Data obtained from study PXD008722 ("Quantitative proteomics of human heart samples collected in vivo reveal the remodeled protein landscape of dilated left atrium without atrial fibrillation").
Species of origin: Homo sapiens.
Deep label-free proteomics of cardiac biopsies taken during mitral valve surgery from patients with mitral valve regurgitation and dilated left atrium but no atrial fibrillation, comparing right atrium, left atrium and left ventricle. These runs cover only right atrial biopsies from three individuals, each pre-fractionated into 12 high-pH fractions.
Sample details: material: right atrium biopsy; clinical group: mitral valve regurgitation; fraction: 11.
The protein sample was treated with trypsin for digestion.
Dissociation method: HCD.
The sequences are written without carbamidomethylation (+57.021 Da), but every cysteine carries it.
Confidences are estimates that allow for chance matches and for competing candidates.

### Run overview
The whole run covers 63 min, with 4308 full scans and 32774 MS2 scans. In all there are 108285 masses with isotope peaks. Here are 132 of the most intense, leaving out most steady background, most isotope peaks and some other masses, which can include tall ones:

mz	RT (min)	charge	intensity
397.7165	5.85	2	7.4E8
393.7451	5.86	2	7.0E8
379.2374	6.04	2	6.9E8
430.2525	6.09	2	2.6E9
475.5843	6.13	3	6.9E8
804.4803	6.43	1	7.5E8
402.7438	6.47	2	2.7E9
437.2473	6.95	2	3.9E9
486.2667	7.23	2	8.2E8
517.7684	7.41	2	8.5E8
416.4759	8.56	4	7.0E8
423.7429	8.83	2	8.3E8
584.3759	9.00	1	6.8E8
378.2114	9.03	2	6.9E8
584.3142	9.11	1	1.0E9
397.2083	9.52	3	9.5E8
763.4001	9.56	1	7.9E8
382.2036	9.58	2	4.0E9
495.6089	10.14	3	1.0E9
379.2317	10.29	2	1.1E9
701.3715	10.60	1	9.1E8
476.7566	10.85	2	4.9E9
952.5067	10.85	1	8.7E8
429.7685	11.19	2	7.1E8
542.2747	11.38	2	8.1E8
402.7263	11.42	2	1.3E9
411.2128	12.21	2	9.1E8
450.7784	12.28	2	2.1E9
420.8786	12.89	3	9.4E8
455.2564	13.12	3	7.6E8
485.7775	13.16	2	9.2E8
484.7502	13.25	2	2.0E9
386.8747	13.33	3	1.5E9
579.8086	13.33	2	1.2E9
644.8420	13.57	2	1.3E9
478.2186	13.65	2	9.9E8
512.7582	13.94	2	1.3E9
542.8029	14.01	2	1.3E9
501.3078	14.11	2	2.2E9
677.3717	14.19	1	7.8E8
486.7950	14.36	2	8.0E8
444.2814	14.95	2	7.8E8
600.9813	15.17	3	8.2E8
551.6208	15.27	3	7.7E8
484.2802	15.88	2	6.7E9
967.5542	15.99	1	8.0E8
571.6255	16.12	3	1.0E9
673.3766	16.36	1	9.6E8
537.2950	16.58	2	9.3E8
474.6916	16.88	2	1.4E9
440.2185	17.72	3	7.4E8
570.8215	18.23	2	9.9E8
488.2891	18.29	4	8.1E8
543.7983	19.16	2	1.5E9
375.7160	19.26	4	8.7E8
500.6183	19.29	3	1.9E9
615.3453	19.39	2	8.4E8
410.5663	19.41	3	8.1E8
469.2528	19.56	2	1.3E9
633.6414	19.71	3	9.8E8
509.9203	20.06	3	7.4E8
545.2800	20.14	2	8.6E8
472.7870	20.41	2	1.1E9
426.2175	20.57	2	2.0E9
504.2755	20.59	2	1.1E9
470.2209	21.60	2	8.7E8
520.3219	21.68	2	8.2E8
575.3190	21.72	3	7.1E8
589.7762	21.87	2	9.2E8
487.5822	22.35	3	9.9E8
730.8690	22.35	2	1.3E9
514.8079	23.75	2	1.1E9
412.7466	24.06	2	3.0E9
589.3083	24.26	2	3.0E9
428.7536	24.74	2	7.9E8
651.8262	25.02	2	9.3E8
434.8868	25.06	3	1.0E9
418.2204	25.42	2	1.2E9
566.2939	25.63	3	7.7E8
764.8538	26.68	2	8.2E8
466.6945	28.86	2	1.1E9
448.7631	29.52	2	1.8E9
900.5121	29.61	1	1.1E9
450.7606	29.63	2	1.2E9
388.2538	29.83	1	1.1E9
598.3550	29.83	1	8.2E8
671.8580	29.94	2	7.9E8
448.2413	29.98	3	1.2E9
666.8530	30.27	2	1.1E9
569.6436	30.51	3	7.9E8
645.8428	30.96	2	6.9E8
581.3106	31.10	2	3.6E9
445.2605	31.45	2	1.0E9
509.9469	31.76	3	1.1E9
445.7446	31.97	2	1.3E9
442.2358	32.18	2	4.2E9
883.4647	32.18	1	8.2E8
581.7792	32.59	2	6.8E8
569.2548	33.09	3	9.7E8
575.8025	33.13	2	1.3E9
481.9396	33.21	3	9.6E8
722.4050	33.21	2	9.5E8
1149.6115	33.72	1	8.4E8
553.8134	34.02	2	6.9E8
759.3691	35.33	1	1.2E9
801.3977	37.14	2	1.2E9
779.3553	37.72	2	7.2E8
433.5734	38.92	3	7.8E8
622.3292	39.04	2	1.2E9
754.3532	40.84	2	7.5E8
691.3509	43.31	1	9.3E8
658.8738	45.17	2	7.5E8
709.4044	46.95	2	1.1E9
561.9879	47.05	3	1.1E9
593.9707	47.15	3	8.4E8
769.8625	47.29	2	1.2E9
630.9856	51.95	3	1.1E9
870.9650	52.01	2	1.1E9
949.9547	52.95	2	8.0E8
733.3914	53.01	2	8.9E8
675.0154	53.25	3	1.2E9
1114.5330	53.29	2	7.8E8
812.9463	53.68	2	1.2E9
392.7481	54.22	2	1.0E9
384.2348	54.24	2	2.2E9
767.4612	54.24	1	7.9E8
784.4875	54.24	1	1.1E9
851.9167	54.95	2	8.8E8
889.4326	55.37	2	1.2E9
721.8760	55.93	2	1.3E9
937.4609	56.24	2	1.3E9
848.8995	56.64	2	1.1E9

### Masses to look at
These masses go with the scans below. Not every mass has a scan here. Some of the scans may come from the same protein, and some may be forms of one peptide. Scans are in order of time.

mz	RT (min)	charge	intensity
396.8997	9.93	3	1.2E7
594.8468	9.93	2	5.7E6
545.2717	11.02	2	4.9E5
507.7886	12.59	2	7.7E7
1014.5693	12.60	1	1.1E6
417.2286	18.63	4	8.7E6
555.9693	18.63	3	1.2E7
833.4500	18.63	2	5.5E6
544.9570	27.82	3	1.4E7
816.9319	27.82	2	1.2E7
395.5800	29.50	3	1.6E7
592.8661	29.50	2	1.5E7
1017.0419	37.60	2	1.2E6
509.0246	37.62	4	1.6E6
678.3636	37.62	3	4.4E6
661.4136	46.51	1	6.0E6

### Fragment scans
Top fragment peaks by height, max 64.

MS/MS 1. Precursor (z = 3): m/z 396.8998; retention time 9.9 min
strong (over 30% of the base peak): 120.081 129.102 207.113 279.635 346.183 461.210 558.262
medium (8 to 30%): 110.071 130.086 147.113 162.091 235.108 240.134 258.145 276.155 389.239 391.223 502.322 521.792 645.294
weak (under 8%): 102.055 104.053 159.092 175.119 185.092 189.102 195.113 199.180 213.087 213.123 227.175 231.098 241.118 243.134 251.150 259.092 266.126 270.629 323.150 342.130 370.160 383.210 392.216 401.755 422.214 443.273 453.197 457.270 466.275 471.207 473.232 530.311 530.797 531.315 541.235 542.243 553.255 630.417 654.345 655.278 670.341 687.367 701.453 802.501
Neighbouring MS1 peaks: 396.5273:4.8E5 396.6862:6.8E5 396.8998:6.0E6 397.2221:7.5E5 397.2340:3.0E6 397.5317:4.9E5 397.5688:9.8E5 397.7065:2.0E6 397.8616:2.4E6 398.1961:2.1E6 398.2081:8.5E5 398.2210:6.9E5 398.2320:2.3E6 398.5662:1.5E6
Annotated peaks: y_1 (147.113) | y_2 (276.155) | y_3 (389.239) | y_4 (502.322) | y_5 (630.417) | y_6 (701.453) | y_7 (802.501) | y_7++ (401.755) | y_8++ (466.275) | y_9++ (530.797) | b_2 (258.145) | b_6 (687.367) | b_8++ (457.270) | b_9++ (521.792) | y_1-H2O (129.102) | y_1-NH3 (130.086) | b_2-H2O (240.134) | b_2-NH3 (241.118) | b_3-NH3 (370.160) | b_3-H2O++ (185.092) | b_4-NH3 (471.207) | b_5-NH3 (542.243) | b_6-NH3 (670.341) | b_7-NH3++ (392.216) | p-NH3+++ (391.223) | imm E (102.055)
Hits:
* KEETAKLIEK (confidence 99%)
Source protein: Elongation factor 2 (EEF2, P13639)

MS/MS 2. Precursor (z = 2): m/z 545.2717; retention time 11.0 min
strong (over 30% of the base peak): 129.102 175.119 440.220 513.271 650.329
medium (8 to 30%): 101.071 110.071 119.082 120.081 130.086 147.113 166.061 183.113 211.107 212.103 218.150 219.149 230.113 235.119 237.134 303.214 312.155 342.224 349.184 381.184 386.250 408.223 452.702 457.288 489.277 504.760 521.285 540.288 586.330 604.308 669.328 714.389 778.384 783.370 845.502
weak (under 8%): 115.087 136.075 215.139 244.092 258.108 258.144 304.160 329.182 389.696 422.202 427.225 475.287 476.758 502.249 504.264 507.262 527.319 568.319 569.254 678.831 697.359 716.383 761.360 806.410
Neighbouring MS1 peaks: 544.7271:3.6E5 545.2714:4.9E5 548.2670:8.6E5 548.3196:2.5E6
Annotated peaks: y_1 (147.113) | y_2 (303.214) | y_4 (521.285) | y_5 (650.329) | y_6 (778.384) | y_6++ (389.696) | b_2 (211.107) | b_3 (312.155) | b_4 (440.220) | b_5 (569.254) | y_1-H2O (129.102) | y_1-NH3 (130.086) | y_3-CH4SO (386.250) | y_4-CH4SO (457.288) | y_4-NH3 (504.264) | y_5-CH4SO (586.330) | y_6-CH4SO (714.389) | y_6-NH3 (761.360) | y_6-NH3++ (381.184) | b_4-H2O (422.202) | a_2 (183.113) | p-CH4SO++ (513.271) | int(VTQ) (329.182) | imm Q (101.071)
Hits:
* [-17.0265]-QVTQEAM[+15.9949]RK (confidence 99%)
Source protein: a variant or close relative of Titin (TTN, Q8WZ42)

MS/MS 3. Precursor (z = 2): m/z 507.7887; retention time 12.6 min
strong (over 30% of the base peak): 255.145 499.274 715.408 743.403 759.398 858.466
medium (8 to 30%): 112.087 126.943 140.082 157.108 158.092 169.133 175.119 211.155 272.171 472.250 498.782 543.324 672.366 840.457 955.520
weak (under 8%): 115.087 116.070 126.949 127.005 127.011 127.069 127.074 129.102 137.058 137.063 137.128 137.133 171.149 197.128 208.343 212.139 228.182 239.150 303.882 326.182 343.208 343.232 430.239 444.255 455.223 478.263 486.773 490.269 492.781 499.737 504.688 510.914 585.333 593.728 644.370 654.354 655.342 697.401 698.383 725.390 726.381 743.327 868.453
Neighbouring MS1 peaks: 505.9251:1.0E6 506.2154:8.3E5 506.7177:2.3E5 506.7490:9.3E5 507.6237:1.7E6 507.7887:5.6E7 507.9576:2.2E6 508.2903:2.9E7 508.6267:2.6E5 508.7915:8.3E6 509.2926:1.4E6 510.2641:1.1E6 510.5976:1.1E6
Annotated peaks: y_1 (175.119) | y_2 (272.171) | y_4 (430.239) | y_5 (543.324) | y_7 (759.398) | y_8 (858.466) | b_3 (343.208) | b_4 (472.250) | b_5 (585.333) | b_6 (672.366) | b_7 (743.403) | b_8 (840.457) | y_1-H2O (157.108) | y_1-NH3 (158.092) | y_2-NH3 (255.145) | b_2-NH3 (239.150) | b_3-NH3 (326.182) | b_4-NH3 (455.223) | b_6-H2O (654.354) | b_6-NH3 (655.342) | b_7-H2O (725.390) | b_7-NH3 (726.381) | a_2 (228.182) | a_4 (444.255) | a_6 (644.370) | a_7 (715.408) | p-H2O++ (498.782) | p-NH3++ (499.274) | imm R-NH3 (112.087)
Hits:
* RVSELSAPR (confidence 99%)
Source protein: Mitochondrial carnitine/acylcarnitine carrier protein (SLC25A20, O43772)

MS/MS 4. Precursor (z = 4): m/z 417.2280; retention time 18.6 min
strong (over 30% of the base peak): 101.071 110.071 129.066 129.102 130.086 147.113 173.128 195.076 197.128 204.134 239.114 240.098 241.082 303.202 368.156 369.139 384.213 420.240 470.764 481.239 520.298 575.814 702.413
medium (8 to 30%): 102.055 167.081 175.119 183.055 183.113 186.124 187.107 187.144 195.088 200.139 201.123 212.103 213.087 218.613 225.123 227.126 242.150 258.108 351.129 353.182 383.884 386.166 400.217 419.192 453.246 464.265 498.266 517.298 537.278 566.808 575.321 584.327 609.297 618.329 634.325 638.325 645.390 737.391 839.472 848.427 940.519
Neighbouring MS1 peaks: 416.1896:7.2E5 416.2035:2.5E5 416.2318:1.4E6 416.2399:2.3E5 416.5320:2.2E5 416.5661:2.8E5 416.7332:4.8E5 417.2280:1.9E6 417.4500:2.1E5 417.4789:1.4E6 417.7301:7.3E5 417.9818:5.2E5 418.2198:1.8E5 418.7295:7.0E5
Annotated peaks: y_1 (147.113) | y_2 (204.134) | y_3 (303.202) | y_5 (517.298) | y_6 (645.390) | y_7 (702.413) | y_8 (839.472) | y_8++ (420.240) | y_9 (940.519) | y_9++ (470.764) | y_10++ (520.298) | y_11++ (584.327) | b_2 (258.108) | b_3 (386.166) | y_1-H2O (129.102) | y_1-NH3 (130.086) | y_2-H2O (186.124) | y_2-NH3 (187.107) | y_4-H2O (400.217) | y_11-H2O++ (575.321) | y_11-NH3++ (575.814) | b_2-H2O (240.098) | b_2-NH3 (241.082) | b_3-H2O (368.156) | b_3-NH3 (369.139) | b_4-H2O (481.239) | b_5-H2O (609.297) | a_1 (101.071) | int(VT-CO) (173.128) | int(VT-H2O) (183.113) | int(HG) (195.088) | int(VT) (201.123) | int(TH) (239.114) | int(QI) (242.150) | imm E (102.055) | imm H (110.071)
Hits:
* QEQIQVTHGKVDVGK (confidence 99%)
Source protein: Titin (TTN, Q8WZ42)

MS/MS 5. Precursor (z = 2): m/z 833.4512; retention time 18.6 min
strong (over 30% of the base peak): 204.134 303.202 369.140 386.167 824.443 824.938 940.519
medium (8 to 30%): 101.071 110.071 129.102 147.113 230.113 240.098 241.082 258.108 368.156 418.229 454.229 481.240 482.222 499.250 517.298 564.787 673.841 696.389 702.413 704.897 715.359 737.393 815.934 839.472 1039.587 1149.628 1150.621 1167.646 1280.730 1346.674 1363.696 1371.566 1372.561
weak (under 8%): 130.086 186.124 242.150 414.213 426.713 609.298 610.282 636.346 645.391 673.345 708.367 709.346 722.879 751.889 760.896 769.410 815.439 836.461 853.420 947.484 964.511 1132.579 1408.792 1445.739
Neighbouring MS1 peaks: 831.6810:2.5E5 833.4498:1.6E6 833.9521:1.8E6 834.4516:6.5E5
Same neutral mass as scan 4, in a different charge state and at about the same time. The peaks in common include scan 4's y_1, y_2, y_3, y_5, y_6, y_7, y_8 and y_9.
Annotated peaks: y_1 (147.113) | y_2 (204.134) | y_3 (303.202) | y_4 (418.229) | y_5 (517.298) | y_6 (645.391) | y_7 (702.413) | y_8 (839.472) | y_9 (940.519) | y_10 (1039.587) | y_11 (1167.646) | y_12 (1280.730) | y_13 (1408.792) | y_13++ (704.897) | b_2 (258.108) | b_3 (386.167) | b_4 (499.250) | b_12 (1363.696) | y_1-H2O (129.102) | y_1-NH3 (130.086) | y_2-H2O (186.124) | y_11-H2O (1149.628) | y_11-NH3 (1150.621) | y_13-NH3++ (696.389) | b_2-H2O (240.098) | b_2-NH3 (241.082) | b_3-H2O (368.156) | b_3-NH3 (369.140) | b_4-H2O (481.240) | b_4-NH3 (482.222) | b_5-H2O (609.298) | b_5-NH3 (610.282) | b_6-H2O (708.367) | b_6-NH3 (709.346) | b_10-NH3 (1132.579) | b_12-NH3 (1346.674) | b_12-H2O++ (673.345) | b_12-NH3++ (673.841) | b_13-NH3 (1445.739) | b_13-H2O++ (722.879) | b_14-NH3++ (751.889) | a_1 (101.071) | a_2 (230.113) | p-H2O++ (824.443) | p-NH3++ (824.938) | int(QI) (242.150) | imm H (110.071)
Hits:
* QEQIQVTHGKVDVGK (confidence 99%)
Source protein: Titin (TTN, Q8WZ42)

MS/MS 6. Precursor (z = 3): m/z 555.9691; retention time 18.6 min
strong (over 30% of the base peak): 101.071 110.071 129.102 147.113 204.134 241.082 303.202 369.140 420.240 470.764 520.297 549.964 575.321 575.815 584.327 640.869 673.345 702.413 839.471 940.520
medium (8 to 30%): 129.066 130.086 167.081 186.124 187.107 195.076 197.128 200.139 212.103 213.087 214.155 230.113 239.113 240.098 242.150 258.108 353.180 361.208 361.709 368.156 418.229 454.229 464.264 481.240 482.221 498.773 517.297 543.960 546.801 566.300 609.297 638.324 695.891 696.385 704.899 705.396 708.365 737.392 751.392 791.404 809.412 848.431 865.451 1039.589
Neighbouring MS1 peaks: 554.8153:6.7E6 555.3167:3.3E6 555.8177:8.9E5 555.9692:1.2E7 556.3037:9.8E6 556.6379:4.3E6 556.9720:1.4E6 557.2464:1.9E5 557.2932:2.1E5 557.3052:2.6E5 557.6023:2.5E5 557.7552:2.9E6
Same neutral mass as scan 5, at another charge and at about the same time. Shared peaks include that scan's y_3, y_4, y_5, y_7, y_8, y_9, y_10 and y_13++.
Annotated peaks: y_1 (147.113) | y_2 (204.134) | y_3 (303.202) | y_4 (418.229) | y_5 (517.297) | y_7 (702.413) | y_8 (839.471) | y_8++ (420.240) | y_9 (940.520) | y_9++ (470.764) | y_10 (1039.589) | y_10++ (520.297) | y_11++ (584.327) | y_12++ (640.869) | y_13++ (704.899) | b_2 (258.108) | y_1-H2O (129.102) | y_1-NH3 (130.086) | y_2-H2O (186.124) | y_2-NH3 (187.107) | y_11-H2O++ (575.321) | y_11-NH3++ (575.815) | y_13-H2O++ (695.891) | y_13-NH3++ (696.385) | b_2-H2O (240.098) | b_2-NH3 (241.082) | b_3-H2O (368.156) | b_3-NH3 (369.140) | b_4-H2O (481.240) | b_4-NH3 (482.221) | b_5-H2O (609.297) | b_6-H2O (708.365) | b_7-H2O (809.412) | b_10-H2O++ (566.300) | b_12-H2O++ (673.345) | b_14-H2O++ (751.392) | a_1 (101.071) | a_2 (230.113) | p-H2O+++ (549.964) | int(QI-CO) (214.155) | int(TH) (239.113) | int(QI) (242.150) | imm H (110.071) | y_13++ iso1 (705.396)
Hits:
* QEQIQVTHGKVDVGK (confidence 99%)
Source protein: Titin (TTN, Q8WZ42)

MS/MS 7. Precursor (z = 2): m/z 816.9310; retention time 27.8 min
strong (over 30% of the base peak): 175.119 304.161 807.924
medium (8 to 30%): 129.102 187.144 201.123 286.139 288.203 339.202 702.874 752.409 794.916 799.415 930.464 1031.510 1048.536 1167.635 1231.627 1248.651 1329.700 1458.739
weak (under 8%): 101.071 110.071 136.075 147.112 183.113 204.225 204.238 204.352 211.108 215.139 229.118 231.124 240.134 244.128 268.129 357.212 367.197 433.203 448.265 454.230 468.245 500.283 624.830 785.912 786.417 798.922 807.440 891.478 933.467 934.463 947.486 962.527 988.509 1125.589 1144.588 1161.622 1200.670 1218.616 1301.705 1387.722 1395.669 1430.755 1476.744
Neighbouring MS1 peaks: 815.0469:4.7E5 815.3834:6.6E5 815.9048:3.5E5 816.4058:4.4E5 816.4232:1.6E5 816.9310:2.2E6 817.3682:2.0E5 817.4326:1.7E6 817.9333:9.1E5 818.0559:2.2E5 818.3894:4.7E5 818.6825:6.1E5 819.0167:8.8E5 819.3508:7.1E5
Annotated peaks: y_1 (175.119) | y_2 (304.161) | y_3 (433.203) | y_8 (947.486) | y_9 (1048.536) | y_10 (1161.622) | y_11 (1248.651) | y_11++ (624.830) | y_13++ (702.874) | y_14++ (752.409) | b_2 (229.118) | b_3 (286.139) | b_13 (1329.700) | b_14 (1458.739) | y_8-NH3 (930.464) | y_9-NH3 (1031.510) | y_10-NH3 (1144.588) | y_11-NH3 (1231.627) | y_13-NH3 (1387.722) | b_2-H2O (211.108) | b_3-H2O (268.129) | b_4-H2O (367.197) | b_5-H2O (454.230) | a_2 (201.123) | a_13 (1301.705) | a_14 (1430.755) | p-H2O++ (807.924) | int(IT-CO) (187.144) | int(IT) (215.139) | int(GVS) (244.128) | int(GVSI) (357.212)
Hits:
* EVGVSITGTTVREER (confidence 99%)
Source protein: Titin (TTN, Q8WZ42)

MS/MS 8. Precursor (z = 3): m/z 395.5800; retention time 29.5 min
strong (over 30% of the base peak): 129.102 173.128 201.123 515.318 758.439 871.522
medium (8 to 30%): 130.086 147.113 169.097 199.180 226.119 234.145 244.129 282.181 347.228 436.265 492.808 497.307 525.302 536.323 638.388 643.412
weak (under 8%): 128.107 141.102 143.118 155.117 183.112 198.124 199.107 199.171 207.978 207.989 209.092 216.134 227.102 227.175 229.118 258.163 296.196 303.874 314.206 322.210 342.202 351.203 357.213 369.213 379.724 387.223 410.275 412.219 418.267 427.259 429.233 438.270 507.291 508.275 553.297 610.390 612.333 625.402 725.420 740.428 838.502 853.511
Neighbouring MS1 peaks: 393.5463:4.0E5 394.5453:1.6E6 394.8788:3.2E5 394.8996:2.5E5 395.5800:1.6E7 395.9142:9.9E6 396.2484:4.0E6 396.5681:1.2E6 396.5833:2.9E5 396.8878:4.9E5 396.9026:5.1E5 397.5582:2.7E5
Annotated peaks: y_1 (147.113) | y_2 (234.145) | y_3 (347.228) | y_4 (418.267) | y_5 (515.318) | y_5++ (258.163) | y_6 (643.412) | y_6++ (322.210) | y_7 (758.439) | y_7++ (379.724) | y_8 (871.522) | y_8++ (436.265) | y_9++ (492.808) | y_10++ (536.323) | b_2 (201.123) | b_3 (314.206) | b_8 (838.502) | y_1-H2O (129.102) | y_1-NH3 (130.086) | y_2-H2O (216.134) | y_5-H2O (497.307) | y_6-H2O (625.402) | y_7-H2O (740.428) | y_8-H2O (853.511) | y_8-H2O++ (427.259) | b_2-H2O (183.112) | b_3-H2O (296.196) | a_2 (173.128) | int(PA-CO) (141.102) | int(PA) (169.097) | int(LI-CO) (199.180) | int(LI) (227.175) | int(ID) (229.118) | int(DK) (244.129) | int(PAI) (282.181) | int(LID) (342.202) | int(IDK) (357.213) | int(PAIS) (369.213) | int(KPAI) (410.275) | int(DKPA) (412.219) | int(SLID) (429.233)
Hits:
* ISLIDKPAISK (confidence 99%)
Source protein: a variant or close relative of Titin (TTN, Q8WZ42)

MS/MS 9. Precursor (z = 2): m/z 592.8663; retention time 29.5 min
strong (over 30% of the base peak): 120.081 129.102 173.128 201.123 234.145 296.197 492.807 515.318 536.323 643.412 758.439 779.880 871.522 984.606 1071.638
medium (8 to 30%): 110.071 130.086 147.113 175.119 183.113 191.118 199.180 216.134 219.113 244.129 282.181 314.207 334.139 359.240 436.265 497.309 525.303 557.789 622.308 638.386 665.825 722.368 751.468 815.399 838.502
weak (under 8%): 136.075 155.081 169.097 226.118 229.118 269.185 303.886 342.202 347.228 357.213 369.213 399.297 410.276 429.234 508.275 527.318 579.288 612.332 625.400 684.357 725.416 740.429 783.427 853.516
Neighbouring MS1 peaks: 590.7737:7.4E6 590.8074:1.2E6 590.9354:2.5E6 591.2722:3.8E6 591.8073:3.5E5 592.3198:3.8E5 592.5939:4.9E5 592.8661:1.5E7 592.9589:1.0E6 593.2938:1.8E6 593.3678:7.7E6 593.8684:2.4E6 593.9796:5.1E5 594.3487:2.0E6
The same neutral mass as scan 8, at another charge and at about the same time. Shared peaks include that scan's y_3, y_5, y_6, y_7, y_8, y_8++, y_9++ and y_10++.
Annotated peaks: y_1 (147.113) | y_2 (234.145) | y_3 (347.228) | y_5 (515.318) | y_6 (643.412) | y_7 (758.439) | y_8 (871.522) | y_8++ (436.265) | y_9 (984.606) | y_9++ (492.807) | y_10 (1071.638) | y_10++ (536.323) | b_2 (201.123) | b_3 (314.207) | b_8 (838.502) | y_1-H2O (129.102) | y_1-NH3 (130.086) | y_2-H2O (216.134) | y_5-H2O (497.309) | y_6-H2O (625.400) | y_7-H2O (740.429) | y_8-H2O (853.516) | y_10-H2O++ (527.318) | b_2-H2O (183.113) | b_3-H2O (296.197) | a_2 (173.128) | int(PA) (169.097) | int(ID) (229.118) | int(DK) (244.129) | int(PAI) (282.181) | int(LID) (342.202) | int(IDK) (357.213) | int(PAIS) (369.213) | int(KPAI) (410.276) | int(SLID) (429.234)
Hits:
* ISLIDKPAISK (confidence 99%)
Source protein: a variant or close relative of Titin (TTN, Q8WZ42)

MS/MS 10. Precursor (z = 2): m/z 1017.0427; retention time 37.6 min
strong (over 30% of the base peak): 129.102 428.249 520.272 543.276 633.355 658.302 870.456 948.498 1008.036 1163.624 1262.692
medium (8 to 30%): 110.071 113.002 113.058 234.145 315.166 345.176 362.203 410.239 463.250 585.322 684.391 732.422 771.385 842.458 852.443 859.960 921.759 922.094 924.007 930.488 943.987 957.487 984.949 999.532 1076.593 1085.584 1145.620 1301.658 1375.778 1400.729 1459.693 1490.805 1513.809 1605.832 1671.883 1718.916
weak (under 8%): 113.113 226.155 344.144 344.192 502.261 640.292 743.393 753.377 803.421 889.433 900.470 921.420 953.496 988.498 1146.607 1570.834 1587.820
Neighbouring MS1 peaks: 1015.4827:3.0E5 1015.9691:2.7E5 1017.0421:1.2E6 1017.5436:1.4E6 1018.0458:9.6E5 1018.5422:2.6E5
Annotated peaks: y_2 (234.145) | y_3 (362.203) | y_4 (463.250) | y_5 (520.272) | y_6 (633.355) | y_7 (732.422) | y_9 (948.498) | y_10 (1076.593) | y_11 (1163.624) | y_12 (1262.692) | y_13 (1375.778) | y_14 (1490.805) | y_15 (1605.832) | y_15++ (803.421) | y_16 (1718.916) | y_16++ (859.960) | y_17++ (924.007) | b_3 (315.166) | b_4 (428.249) | b_5 (543.276) | b_6 (658.302) | b_7 (771.385) | b_8 (870.456) | b_9 (957.487) | b_10 (1085.584) | b_12 (1301.658) | b_13 (1400.729) | b_14 (1513.809) | b_15 (1570.834) | b_16 (1671.883) | b_17++ (900.470) | b_18++ (943.987) | y_1-H2O (129.102) | y_3-H2O (344.192) | y_3-NH3 (345.176) | y_5-H2O (502.261) | y_9-H2O (930.488) | y_11-H2O (1145.620) | y_11-NH3 (1146.607) | y_15-H2O (1587.820) | b_4-H2O (410.239) | b_6-H2O (640.292) | b_7-H2O (753.377) | b_8-H2O (852.443) | a_7 (743.393) | a_8 (842.458) | p-H2O++ (1008.036) | int(LDD) (344.144)
Hits:
* GEKLDDLVSKSEVLGTQSK (confidence 99%)
Source protein: Synaptobrevin homolog YKT6 (YKT6, O15498)

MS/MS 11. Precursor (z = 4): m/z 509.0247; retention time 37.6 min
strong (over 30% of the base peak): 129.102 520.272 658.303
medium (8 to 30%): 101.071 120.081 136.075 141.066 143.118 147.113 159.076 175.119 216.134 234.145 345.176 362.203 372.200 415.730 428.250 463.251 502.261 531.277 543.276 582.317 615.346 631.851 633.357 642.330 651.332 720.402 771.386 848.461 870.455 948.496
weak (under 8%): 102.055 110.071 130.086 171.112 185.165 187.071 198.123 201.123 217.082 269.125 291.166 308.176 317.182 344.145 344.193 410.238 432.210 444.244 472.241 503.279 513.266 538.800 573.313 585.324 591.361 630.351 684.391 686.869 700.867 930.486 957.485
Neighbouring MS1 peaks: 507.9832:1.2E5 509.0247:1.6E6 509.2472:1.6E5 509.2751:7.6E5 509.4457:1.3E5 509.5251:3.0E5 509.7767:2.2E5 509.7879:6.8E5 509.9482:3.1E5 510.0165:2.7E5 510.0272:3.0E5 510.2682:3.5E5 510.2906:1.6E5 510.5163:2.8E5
The same neutral mass as scan 10, at another charge and at about the same time. The peaks in common include that scan's b_8, b_9, y_2, y_3, y_4, y_5, y_6 and y_9.
Annotated peaks: y_1 (147.113) | y_2 (234.145) | y_3 (362.203) | y_4 (463.251) | y_5 (520.272) | y_6 (633.357) | y_6++ (317.182) | y_9 (948.496) | y_10++ (538.800) | y_11++ (582.317) | y_12++ (631.851) | b_2 (187.071) | b_4 (428.250) | b_5 (543.276) | b_6 (658.303) | b_7 (771.386) | b_8 (870.455) | b_9 (957.485) | b_12++ (651.332) | b_13++ (700.867) | y_1-H2O (129.102) | y_1-NH3 (130.086) | y_2-H2O (216.134) | y_3-H2O (344.193) | y_3-NH3 (345.176) | y_5-H2O (502.261) | y_6-H2O (615.346) | y_6-H2O++ (308.176) | y_9-H2O (930.486) | y_11-H2O++ (573.313) | b_4-H2O (410.238) | b_12-H2O++ (642.330) | a_2 (159.076) | int(LG-CO) (143.118) | int(LG) (171.112) | int(SE) (217.082) | int(LDD) (344.145) | int(SKSE) (432.210) | int(KSEV) (444.244) | int(KLDD) (472.241) | imm Q (101.071) | imm E (102.055)
Hits:
* GEKLDDLVSKSEVLGTQSK (confidence 99%)
Source protein: Synaptobrevin homolog YKT6 (YKT6, O15498)

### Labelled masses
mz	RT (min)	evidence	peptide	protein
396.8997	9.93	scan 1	KEETAKLIEK	EEF2
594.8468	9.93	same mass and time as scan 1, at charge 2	KEETAKLIEK	EEF2
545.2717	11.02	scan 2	[-17.0265]-QVTQEAM[+15.9949]RK	a variant or close relative of TTN
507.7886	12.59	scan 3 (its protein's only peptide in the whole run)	RVSELSAPR	SLC25A20 (rests on one peptide)
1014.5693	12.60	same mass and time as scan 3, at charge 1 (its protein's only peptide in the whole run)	RVSELSAPR	SLC25A20 (rests on one peptide)
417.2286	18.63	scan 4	QEQIQVTHGKVDVGK	TTN
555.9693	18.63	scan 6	QEQIQVTHGKVDVGK	TTN
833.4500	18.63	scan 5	QEQIQVTHGKVDVGK	TTN
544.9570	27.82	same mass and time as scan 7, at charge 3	EVGVSITGTTVREER	TTN
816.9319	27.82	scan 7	EVGVSITGTTVREER	TTN
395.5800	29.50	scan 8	ISLIDKPAISK	a variant or close relative of TTN
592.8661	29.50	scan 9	ISLIDKPAISK	a variant or close relative of TTN
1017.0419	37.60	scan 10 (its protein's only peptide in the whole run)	GEKLDDLVSKSEVLGTQSK	YKT6 (rests on one peptide)
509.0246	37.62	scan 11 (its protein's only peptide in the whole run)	GEKLDDLVSKSEVLGTQSK	YKT6 (rests on one peptide)
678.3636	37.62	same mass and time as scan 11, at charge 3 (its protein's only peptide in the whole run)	GEKLDDLVSKSEVLGTQSK	YKT6 (rests on one peptide)
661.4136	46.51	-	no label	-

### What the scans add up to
- Scans 2, 4, 5, 6, 7, 8 and 9: 4 peptides of Titin (TTN, Q8WZ42) or of its close relatives.